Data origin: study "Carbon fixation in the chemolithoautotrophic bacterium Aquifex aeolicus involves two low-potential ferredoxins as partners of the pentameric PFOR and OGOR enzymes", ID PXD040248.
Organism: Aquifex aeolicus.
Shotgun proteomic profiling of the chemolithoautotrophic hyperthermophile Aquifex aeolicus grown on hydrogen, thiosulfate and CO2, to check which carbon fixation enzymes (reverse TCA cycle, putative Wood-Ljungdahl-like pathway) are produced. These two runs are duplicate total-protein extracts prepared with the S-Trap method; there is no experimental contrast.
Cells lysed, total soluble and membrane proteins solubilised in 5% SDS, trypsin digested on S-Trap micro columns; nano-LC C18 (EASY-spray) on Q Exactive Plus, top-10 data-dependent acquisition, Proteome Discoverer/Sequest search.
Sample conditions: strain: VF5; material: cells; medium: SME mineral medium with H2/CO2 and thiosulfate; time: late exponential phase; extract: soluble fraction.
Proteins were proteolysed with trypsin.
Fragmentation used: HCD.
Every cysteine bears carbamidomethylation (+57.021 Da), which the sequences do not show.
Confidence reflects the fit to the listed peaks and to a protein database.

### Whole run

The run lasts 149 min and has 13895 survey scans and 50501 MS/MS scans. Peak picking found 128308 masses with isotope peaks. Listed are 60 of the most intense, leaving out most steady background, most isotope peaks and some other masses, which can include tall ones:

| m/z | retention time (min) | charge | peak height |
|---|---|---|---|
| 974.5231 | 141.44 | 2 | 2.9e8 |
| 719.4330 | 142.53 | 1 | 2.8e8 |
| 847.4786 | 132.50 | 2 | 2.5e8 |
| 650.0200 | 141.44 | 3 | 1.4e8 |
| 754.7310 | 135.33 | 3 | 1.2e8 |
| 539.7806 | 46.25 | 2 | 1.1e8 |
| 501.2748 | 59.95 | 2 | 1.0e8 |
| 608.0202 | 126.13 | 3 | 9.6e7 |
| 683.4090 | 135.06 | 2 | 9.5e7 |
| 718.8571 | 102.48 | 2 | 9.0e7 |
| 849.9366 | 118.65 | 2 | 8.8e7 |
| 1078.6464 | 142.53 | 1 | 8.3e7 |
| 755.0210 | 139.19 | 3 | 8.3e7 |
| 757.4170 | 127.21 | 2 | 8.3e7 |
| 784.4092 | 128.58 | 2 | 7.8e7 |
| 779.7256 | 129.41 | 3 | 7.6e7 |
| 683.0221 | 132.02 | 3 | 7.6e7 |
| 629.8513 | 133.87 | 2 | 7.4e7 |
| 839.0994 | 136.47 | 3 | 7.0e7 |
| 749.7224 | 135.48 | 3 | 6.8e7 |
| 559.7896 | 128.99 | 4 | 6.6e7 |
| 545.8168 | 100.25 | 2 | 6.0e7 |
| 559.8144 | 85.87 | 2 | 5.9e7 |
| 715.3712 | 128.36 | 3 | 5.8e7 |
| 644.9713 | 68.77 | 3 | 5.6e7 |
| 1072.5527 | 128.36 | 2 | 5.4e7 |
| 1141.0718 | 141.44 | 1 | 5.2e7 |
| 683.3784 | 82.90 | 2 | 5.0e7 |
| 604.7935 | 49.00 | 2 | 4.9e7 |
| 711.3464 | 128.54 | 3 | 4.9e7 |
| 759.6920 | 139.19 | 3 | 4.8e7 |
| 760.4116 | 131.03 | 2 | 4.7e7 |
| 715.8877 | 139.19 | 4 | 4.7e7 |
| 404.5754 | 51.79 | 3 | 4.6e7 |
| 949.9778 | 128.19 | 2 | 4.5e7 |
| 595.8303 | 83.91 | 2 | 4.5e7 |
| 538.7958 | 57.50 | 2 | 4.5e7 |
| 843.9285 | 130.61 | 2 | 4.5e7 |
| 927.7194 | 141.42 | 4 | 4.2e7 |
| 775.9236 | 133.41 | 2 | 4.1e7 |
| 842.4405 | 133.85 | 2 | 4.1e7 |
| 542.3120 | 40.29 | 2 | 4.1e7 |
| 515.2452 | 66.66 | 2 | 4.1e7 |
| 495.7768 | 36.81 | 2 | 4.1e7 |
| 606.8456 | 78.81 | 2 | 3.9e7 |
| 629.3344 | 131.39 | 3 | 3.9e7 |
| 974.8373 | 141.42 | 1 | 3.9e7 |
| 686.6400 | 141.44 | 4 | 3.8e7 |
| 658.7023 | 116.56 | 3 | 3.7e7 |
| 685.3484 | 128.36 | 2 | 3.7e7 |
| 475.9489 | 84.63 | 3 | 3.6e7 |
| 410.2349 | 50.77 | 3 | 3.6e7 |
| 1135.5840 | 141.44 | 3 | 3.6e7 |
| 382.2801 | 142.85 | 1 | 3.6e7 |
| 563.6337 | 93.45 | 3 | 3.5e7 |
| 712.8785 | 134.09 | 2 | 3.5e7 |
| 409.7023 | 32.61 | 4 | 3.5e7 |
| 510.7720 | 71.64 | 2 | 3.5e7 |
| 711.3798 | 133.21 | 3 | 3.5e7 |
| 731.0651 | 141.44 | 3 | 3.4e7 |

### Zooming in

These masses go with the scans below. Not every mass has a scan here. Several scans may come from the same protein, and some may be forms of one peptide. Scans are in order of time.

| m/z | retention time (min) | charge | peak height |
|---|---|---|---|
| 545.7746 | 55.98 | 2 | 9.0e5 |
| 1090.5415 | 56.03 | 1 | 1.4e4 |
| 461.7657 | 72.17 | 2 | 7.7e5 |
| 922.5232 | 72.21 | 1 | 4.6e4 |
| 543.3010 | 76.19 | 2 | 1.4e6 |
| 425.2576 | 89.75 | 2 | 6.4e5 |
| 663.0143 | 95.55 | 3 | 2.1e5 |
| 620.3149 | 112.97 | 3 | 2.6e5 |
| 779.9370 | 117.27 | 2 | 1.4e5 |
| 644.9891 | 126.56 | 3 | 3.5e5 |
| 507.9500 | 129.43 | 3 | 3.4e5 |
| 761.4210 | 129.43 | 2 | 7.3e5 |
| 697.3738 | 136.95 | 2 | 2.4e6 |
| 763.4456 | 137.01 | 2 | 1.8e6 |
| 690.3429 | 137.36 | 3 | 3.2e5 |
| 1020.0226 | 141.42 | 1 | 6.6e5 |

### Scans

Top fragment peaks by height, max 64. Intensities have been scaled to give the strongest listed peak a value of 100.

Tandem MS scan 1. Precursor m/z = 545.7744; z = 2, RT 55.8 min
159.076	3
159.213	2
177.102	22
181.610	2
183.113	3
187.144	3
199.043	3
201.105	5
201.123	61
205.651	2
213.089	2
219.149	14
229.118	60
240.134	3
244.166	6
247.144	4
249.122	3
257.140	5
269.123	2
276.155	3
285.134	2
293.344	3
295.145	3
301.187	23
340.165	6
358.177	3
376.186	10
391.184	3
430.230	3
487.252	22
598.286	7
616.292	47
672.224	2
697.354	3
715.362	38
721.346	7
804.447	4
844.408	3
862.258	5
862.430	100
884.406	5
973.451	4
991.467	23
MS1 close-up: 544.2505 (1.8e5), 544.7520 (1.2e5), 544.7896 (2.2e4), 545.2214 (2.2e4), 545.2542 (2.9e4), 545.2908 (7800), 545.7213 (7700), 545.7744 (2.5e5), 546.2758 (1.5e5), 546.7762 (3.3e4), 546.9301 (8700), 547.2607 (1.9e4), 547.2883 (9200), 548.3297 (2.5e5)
Annotation:
mz,ion
244.166,y2 +PK
301.187,y3 +G
430.230,y4 +E
487.252,y5 +G
616.292,y6 +E
715.362,y7 +V
862.430,y8 +F
991.467,y9 +E
229.118,b2 +VE
376.186,b3 +F
598.286,y6-H2O
697.354,y7-H2O
358.177,b3-H2O
201.123,a2
219.149,FV-CO internal
247.144,FV internal
Leading candidate: VEFVEGEGPK, near certain, 99%
Protein: Uroporphyrinogen decarboxylase (hemE, O66667)

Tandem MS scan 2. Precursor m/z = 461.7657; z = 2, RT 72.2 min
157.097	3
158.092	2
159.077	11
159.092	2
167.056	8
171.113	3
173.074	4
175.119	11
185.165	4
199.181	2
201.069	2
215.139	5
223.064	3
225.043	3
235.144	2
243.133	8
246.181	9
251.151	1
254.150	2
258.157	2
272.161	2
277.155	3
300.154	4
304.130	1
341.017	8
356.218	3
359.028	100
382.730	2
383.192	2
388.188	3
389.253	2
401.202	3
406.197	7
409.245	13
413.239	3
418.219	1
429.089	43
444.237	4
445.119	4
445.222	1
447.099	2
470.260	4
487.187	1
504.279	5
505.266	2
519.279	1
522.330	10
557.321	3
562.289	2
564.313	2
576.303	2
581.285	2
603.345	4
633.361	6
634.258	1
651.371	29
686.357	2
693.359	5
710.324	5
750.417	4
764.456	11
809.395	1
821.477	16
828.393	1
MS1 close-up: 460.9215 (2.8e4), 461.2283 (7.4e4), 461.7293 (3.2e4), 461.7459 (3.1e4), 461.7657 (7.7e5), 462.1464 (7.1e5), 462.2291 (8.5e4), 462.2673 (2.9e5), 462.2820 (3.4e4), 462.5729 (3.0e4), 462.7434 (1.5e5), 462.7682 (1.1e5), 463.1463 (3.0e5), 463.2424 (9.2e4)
Annotation:
mz,ion
246.181,y2 +VK
409.245,y3 +Y
522.330,y4 +I
651.371,y5 +E
764.456,y6 +I
382.730,y6++
821.477,y7 +G
159.077,b2 +TG
272.161,b3 +I
401.202,b4 +E
633.361,y5-H2O
254.150,b3-H2O
383.192,b4-H2O
300.154,GIE internal
356.218,IEI internal
388.188,EIY-H2O internal
406.197,EIY internal
413.239,GIEI internal
505.266,EIYV internal
519.279,IEIY internal
Leading candidate: TGIEIYVK, near certain, 99%
Protein: Integration host factor beta subunit (ihfB, O67923)

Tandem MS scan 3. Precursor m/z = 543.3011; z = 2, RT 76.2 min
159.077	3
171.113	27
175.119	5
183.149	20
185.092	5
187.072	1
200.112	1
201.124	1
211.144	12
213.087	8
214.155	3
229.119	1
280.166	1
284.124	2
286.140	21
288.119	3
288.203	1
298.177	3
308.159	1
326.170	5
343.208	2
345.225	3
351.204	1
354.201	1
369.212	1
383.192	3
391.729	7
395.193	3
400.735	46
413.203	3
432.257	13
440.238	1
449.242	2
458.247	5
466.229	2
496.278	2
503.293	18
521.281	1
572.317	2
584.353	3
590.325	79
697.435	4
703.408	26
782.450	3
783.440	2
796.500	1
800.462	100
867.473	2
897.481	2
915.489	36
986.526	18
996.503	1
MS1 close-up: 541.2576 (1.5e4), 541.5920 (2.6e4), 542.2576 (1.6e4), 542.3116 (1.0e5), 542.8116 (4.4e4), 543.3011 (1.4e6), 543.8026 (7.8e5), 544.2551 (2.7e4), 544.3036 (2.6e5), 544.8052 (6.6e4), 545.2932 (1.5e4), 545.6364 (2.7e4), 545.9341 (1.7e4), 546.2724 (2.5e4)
Annotation:
mz,ion
175.119,y1 +R
288.203,y2 +I
345.225,y3 +G
432.257,y4 +S
503.293,y5 +A
590.325,y6 +S
703.408,y7 +L
800.462,y8 +P
400.735,y8++
915.489,y9 +D
458.247,y9++
986.526,y10 +A
171.113,b2 +VA
286.140,b3 +D
383.192,b4 +P
496.278,b5 +L
572.317,y6-H2O
782.450,y8-H2O
783.440,y8-NH3
391.729,y8-H2O++
897.481,y9-H2O
449.242,y9-H2O++
159.077,SA internal
183.149,PL-CO internal
185.092,DP-CO internal
187.072,AD internal
201.124,LS internal
211.144,PL internal
213.087,DP internal
280.166,PLS-H2O internal
284.124,ADP internal
298.177,PLS internal
326.170,DPL internal
369.212,PLSA internal
413.203,DPLS internal
Leading candidate: VADPLSASGIR, near certain, 99%
Protein: tRNA (guanine(26)-N(2)/guanine(27)-N(2))-dimethyltransferase (trm1, O67010)

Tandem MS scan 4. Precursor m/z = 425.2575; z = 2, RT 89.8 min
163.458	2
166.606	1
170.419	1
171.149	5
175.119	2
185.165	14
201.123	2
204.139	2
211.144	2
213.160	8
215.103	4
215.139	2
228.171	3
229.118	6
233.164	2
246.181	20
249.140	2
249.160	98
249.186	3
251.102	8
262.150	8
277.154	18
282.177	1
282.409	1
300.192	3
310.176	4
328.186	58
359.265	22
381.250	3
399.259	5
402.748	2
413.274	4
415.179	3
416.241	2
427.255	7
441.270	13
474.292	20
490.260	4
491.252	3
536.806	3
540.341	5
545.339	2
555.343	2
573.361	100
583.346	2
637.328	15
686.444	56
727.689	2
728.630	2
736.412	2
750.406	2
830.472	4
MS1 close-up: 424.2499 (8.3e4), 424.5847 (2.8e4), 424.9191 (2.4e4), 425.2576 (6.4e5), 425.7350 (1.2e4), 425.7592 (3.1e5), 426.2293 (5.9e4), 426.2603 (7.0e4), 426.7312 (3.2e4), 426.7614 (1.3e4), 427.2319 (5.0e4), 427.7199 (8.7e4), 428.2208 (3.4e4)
Annotation:
mz,ion
246.181,y2 +VK
359.265,y3 +L
474.292,y4 +D
573.361,y5 +V
686.444,y6 +L
277.154,b2 +YL
491.252,b4 +VD
228.171,y2-H2O
249.160,a2
185.165,LV-CO internal
201.123,DL-CO internal
213.160,LV internal
215.103,VD internal
229.118,DL internal
328.186,LVD internal
427.255,VDLV internal
441.270,LVDL internal
Leading candidate: YLVDLVK, near certain, 99%
Protein: Uroporphyrinogen decarboxylase (hemE, O66667)

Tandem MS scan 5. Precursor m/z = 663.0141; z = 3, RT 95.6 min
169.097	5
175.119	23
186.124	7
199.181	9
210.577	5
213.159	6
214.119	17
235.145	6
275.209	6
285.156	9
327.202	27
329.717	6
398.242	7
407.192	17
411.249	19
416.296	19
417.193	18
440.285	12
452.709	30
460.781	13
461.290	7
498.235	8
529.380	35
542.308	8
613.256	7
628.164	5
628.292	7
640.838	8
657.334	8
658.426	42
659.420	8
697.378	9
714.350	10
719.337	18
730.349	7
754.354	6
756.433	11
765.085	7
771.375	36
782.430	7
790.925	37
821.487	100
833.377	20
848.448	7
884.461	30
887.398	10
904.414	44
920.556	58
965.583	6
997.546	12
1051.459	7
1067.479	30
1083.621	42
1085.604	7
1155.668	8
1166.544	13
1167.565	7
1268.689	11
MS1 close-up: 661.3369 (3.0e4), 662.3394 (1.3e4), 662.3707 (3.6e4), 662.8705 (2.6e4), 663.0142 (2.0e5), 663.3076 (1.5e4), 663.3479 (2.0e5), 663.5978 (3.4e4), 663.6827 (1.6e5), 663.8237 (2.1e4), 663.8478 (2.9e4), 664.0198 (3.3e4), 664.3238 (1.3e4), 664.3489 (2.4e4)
Annotation:
mz,ion
175.119,y1 +R
416.296,y3 +IK
529.380,y4 +I
658.426,y5 +E
329.717,y5++
821.487,y6 +Y
411.249,y6++
920.556,y7 +V
460.781,y7++
1083.621,y8 +Y
542.308,y8++
1268.689,y10 +NA
790.925,y13++ +PSQ
848.448,y14++ +D
407.192,b3 +KYD
719.337,b6 +PSQ
833.377,b7 +N
417.193,b7++
904.414,b8 +A
452.709,b8++
1067.479,b9 +Y
1166.544,b10 +V
887.398,b8-NH3
657.334,precursor-NH3+++
Leading candidate: KYDPSQNAYVYEIIKR, near certain, 99%
Protein: Uroporphyrinogen decarboxylase (hemE, O66667)

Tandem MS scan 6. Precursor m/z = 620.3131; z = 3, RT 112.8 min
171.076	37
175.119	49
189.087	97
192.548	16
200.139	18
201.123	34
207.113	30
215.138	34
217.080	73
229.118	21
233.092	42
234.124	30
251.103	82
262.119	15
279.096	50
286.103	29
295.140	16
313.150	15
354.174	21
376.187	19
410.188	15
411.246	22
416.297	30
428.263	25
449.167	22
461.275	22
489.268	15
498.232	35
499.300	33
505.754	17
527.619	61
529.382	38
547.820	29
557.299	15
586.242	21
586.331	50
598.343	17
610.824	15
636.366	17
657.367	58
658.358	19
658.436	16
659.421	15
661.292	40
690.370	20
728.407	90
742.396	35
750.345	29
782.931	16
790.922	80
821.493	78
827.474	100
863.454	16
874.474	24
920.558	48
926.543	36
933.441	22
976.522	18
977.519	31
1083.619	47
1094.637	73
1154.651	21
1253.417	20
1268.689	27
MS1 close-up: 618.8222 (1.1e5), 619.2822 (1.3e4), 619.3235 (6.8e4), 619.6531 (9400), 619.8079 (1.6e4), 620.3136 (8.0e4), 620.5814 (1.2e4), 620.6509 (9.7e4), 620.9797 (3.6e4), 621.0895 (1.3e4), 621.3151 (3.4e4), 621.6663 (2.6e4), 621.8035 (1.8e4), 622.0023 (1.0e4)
Relative to scan 5, the neutral mass is about 128.10 Da lighter. The peaks in common include that scan's y4, y5, y6, y6++, y7, y8, y10 and y13++. Moved by the same mass: scan 5's b3 to 279.096 (b2 here).
Annotation:
mz,ion
175.119,y1 +R
416.297,y3 +IK
529.382,y4 +I
658.436,y5 +E
821.493,y6 +Y
411.246,y6++
920.558,y7 +V
1083.619,y8 +Y
1154.651,y9 +A
1268.689,y10 +N
742.396,y12++ +SQ
790.922,y13++ +P
527.619,y13+++
279.096,b2 +YD
200.139,y3-NH3++
690.370,y11-NH3++
251.103,a2
295.140,PSQ-H2O internal
313.150,PSQ internal
498.232,PSQNA internal
661.292,PSQNAY internal
Leading candidate: YDPSQNAYVYEIIKR, near certain, 99%
Protein: Uroporphyrinogen decarboxylase (hemE, O66667)

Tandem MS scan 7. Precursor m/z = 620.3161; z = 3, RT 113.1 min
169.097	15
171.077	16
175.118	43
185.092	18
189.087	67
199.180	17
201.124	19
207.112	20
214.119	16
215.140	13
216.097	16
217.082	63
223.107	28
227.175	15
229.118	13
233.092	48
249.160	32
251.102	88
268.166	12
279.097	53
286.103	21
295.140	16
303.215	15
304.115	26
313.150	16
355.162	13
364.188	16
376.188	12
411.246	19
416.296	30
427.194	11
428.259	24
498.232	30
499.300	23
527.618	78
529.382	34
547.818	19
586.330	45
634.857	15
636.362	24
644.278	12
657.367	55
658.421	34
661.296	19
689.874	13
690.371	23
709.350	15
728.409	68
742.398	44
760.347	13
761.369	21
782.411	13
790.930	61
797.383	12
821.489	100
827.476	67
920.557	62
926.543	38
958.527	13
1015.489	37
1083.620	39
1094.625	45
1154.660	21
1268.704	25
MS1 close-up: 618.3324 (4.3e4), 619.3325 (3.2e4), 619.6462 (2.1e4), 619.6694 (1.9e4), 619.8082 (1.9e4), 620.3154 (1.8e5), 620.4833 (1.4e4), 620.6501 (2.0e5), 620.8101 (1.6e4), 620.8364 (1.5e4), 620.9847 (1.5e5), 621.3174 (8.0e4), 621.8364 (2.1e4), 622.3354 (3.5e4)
Same precursor as scan 6 and at about the same time. Shared peaks include that scan's y6++, y7, y8, y9, y10, y12++, y13++ and y13+++.
Annotation:
mz,ion
175.118,y1 +R
303.215,y2 +K
416.296,y3 +I
529.382,y4 +I
658.421,y5 +E
821.489,y6 +Y
411.246,y6++
920.557,y7 +V
1083.620,y8 +Y
1154.660,y9 +A
1268.704,y10 +N
634.857,y10++
742.398,y12++ +SQ
790.930,y13++ +P
527.618,y13+++
279.097,b2 +YD
689.874,y11-H2O++
690.371,y11-NH3++
782.411,y13-NH3++
251.102,a2
295.140,PSQ-H2O internal
313.150,PSQ internal
427.194,PSQN internal
498.232,PSQNA internal
661.296,PSQNAY internal
Leading candidate: YDPSQNAYVYEIIKR, near certain, 99%
Protein: Uroporphyrinogen decarboxylase (hemE, O66667)

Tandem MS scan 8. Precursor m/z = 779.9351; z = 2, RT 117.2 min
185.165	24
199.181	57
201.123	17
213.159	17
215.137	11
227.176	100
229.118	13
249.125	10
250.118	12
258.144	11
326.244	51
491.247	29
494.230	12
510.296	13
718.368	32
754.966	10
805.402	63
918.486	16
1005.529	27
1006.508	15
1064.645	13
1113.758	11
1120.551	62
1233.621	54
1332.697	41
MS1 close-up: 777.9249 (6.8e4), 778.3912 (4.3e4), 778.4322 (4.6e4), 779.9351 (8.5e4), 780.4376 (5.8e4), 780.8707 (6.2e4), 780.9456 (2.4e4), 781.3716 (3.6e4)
Annotation:
mz,ion
491.247,y4
718.368,y7 +GAV
805.402,y8 +S
918.486,y9 +I
1005.529,y10 +S
1120.551,y11 +D
1233.621,y12 +I
1332.697,y13 +V
227.176,b2 +II
326.244,b3 +V
258.144,y2-NH3
199.181,a2
185.165,IV-CO internal
201.123,SI internal
213.159,IV internal
229.118,ID internal
Leading candidate: IIVIDSISGAVSEQK, near certain, 99%
Protein: Uncharacterized protein (aq_1773, O67649)

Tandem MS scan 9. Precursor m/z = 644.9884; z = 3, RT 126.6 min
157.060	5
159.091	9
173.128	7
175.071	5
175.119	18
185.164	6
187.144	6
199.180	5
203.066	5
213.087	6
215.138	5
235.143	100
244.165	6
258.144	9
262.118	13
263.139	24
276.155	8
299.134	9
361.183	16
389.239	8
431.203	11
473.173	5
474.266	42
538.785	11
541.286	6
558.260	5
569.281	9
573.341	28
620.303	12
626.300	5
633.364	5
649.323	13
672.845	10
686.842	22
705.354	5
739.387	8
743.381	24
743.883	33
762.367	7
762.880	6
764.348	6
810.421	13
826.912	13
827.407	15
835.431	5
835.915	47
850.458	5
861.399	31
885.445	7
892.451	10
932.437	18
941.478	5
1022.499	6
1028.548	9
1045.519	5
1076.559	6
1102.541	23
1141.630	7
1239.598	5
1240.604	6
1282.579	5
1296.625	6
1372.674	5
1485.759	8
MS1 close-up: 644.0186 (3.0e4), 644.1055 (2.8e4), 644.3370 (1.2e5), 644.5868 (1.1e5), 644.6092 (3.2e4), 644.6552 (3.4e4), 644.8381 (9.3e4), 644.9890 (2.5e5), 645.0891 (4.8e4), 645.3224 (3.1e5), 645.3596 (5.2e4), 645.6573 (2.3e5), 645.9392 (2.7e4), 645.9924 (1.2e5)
Annotation:
mz,ion
276.155,y2 +EK
389.239,y3 +L
649.323,y5 +ME
764.348,y6 +D
861.399,y7 +P
431.203,y7++
932.437,y8 +A
1045.519,y9 +L
1102.541,y10 +G
1239.598,y11 +H
620.303,y11++
1296.625,y12 +G
705.354,y13++ +L
835.915,y15++ +FN
885.445,y16++ +V
263.139,b2 +YV
258.144,y2-H2O
826.912,y15-H2O++
235.143,a2
213.087,PD internal
262.118,FN internal
361.183,VFN internal
474.266,VFNL internal
827.407,y15-H2O++ isotope
1240.604,y11 isotope
Leading candidate: YVFNLGHGLAPDMELEK, near certain, 99%
Protein: Uroporphyrinogen decarboxylase (hemE, O66667)

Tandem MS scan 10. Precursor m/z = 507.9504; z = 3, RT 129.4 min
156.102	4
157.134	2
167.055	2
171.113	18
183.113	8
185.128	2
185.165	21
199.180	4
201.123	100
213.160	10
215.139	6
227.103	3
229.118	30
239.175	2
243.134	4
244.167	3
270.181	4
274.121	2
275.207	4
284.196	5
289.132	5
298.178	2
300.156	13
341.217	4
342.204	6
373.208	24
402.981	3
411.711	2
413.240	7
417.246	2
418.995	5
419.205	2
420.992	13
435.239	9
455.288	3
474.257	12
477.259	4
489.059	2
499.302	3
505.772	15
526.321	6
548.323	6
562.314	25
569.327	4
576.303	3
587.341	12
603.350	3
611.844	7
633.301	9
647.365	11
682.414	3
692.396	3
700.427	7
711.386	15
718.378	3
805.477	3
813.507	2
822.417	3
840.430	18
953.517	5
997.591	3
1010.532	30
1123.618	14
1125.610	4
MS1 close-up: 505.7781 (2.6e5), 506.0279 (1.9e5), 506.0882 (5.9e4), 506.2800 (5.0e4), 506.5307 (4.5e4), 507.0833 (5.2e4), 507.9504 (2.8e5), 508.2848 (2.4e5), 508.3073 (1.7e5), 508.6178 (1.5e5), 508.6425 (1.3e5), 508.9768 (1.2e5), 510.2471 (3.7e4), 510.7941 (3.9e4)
Annotation:
mz,ion
275.207,y2 +KK
435.239,y3 +C
548.323,y4 +L
711.386,y5 +Y
840.430,y6 +E
953.517,y7 +L
477.259,y7++
1010.532,y8 +G
505.772,y8++
1123.618,y9 +L
562.314,y9++
611.844,y10++ +V
647.365,y11++ +A
229.118,b2 +DL
300.156,b3 +A
569.327,b6 +VLG
682.414,b7 +L
822.417,y6-H2O
411.711,y6-H2O++
201.123,a2
157.134,LA-CO internal
171.113,AV internal
185.128,LA internal
215.139,LE-CO internal
243.134,LE internal
270.181,VLG internal
274.121,LC internal
284.196,LAV internal
289.132,CK internal
341.217,AVLG internal
413.240,LGLE internal
Leading candidate: DLAVLGLEYLCKK, near certain, 99%
Protein: tRNA (guanine(26)-N(2)/guanine(27)-N(2))-dimethyltransferase (trm1, O67010)
Another precursor seems to contribute: LVEIAPSLILTPEK/3 at m/z 508.31, with b2 213.160, b3 342.204, y3 373.208, b4 455.288, y4 474.257, b5 526.321, y5 587.341, y6 700.427, y7 813.507, y9 997.591

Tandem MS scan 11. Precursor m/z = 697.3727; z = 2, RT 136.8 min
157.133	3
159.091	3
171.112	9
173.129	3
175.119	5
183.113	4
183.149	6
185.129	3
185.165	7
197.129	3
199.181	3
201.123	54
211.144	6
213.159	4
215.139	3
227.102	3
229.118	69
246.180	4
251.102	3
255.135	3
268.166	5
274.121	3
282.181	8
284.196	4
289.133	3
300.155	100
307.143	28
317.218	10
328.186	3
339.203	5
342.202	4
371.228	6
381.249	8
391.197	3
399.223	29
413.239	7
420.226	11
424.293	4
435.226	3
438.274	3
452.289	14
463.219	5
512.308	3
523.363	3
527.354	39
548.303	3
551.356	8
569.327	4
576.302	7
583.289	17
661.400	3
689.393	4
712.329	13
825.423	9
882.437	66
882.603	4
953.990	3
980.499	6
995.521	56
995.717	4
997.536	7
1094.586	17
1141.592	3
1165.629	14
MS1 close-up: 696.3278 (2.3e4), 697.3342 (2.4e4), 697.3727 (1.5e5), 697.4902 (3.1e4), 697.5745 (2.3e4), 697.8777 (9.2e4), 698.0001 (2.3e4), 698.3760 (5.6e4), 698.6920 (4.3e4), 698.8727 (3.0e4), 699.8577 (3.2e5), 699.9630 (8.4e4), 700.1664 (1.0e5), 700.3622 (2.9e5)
Against scan 10, the neutral mass is about 128.10 Da lighter. Recurring here: that scan's b2, b3 and b6. Shifted by that mass: that scan's y3 to 307.143 (y2 here), y4 to 420.226 (y3 here), y5 to 583.289 (y4 here), y6 to 712.329 (y5 here), y7 to 825.423 (y6 here).
Annotation:
mz,ion
307.143,y2 +CK
420.226,y3 +L
583.289,y4 +Y
712.329,y5 +E
825.423,y6 +L
882.437,y7 +G
995.521,y8 +L
1094.586,y9 +V
1165.629,y10 +A
229.118,b2 +DL
300.155,b3 +A
399.223,b4 +V
512.308,b5 +L
569.327,b6 +G
289.133,y2-H2O
201.123,a2
371.228,a4
157.133,LA-CO internal
171.112,AV internal
185.129,LA internal
185.165,VL-CO internal
213.159,VL internal
274.121,LC internal
284.196,LAV internal
413.239,LGLE internal
463.219,GLEY internal
Leading candidate: DLAVLGLEYLCK, near certain, 99%
Protein: tRNA (guanine(26)-N(2)/guanine(27)-N(2))-dimethyltransferase (trm1, O67010)

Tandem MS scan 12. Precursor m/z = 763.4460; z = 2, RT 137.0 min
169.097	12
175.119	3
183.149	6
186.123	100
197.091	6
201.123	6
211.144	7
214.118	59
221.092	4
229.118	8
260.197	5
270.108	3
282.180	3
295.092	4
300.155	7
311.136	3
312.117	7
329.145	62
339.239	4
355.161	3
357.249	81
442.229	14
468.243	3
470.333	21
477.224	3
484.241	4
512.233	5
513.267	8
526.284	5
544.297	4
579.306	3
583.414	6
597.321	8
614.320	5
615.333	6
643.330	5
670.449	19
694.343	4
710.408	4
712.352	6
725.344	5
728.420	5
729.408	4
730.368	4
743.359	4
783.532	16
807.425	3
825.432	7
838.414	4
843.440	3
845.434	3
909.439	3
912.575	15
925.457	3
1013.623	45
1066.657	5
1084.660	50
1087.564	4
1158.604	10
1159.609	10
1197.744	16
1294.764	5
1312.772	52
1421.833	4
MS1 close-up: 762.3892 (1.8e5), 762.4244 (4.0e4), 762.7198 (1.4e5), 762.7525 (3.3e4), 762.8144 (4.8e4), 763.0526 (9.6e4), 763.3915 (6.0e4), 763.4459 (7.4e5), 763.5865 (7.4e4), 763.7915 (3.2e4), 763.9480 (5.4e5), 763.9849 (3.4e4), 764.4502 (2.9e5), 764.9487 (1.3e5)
Annotation:
mz,ion
260.197,y2 +LK
357.249,y3 +P
470.333,y4 +L
583.414,y5 +L
670.449,y6 +S
783.532,y7 +I
912.575,y8 +E
1013.623,y9 +T
1084.660,y10 +A
1197.744,y11 +L
1312.772,y12 +D
214.118,b2 +NV
329.145,b3 +D
442.229,b4 +L
513.267,b5 +A
743.359,b7 +TE
339.239,y3-H2O
1066.657,y10-H2O
1294.764,y12-H2O
197.091,b2-NH3
311.136,b3-H2O
312.117,b3-NH3
725.344,b7-H2O
925.457,b9-H2O
186.123,a2
183.149,LP-CO internal
201.123,IS internal
211.144,LP internal
229.118,DL internal
300.155,DLA internal
Leading candidate: NVDLATEISLLPLK, near certain, 99%
Protein: Uroporphyrinogen decarboxylase (hemE, O66667)

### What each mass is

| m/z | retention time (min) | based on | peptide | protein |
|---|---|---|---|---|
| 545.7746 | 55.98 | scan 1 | VEFVEGEGPK | hemE |
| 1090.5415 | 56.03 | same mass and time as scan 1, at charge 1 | VEFVEGEGPK | hemE |
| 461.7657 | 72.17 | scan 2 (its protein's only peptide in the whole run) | TGIEIYVK | ihfB (rests on one peptide) |
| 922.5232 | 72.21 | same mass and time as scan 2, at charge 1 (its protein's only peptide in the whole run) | TGIEIYVK | ihfB (rests on one peptide) |
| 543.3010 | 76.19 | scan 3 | VADPLSASGIR | trm1 |
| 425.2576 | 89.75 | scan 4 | YLVDLVK | hemE |
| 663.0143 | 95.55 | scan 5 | KYDPSQNAYVYEIIKR | hemE |
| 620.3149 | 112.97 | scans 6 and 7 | YDPSQNAYVYEIIKR | hemE |
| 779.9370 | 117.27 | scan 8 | IIVIDSISGAVSEQK | Uncharacterized protein (O67649) |
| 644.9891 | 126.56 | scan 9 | YVFNLGHGLAPDMELEK | hemE |
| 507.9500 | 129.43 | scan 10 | DLAVLGLEYLCKK | trm1 |
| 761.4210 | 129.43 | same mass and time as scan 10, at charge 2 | DLAVLGLEYLCKK | trm1 |
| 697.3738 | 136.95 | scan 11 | DLAVLGLEYLCK | trm1 |
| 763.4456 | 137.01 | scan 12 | NVDLATEISLLPLK | hemE |
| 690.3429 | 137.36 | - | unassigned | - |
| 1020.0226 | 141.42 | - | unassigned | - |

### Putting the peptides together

- Scans 1, 4, 5, 6, 7, 9 and 12: 6 peptides of Uroporphyrinogen decarboxylase (hemE, O66667). These scans cover residues 50-63, 87-96, 108-123, 308-324 and 327-333 of its 338 residues.
- Scans 3, 10 and 11: 3 peptides of tRNA (guanine(26)-N(2)/guanine(27)-N(2))-dimethyltransferase (trm1, O67010). These scans cover residues 37-49 and 56-66 of its 392 residues.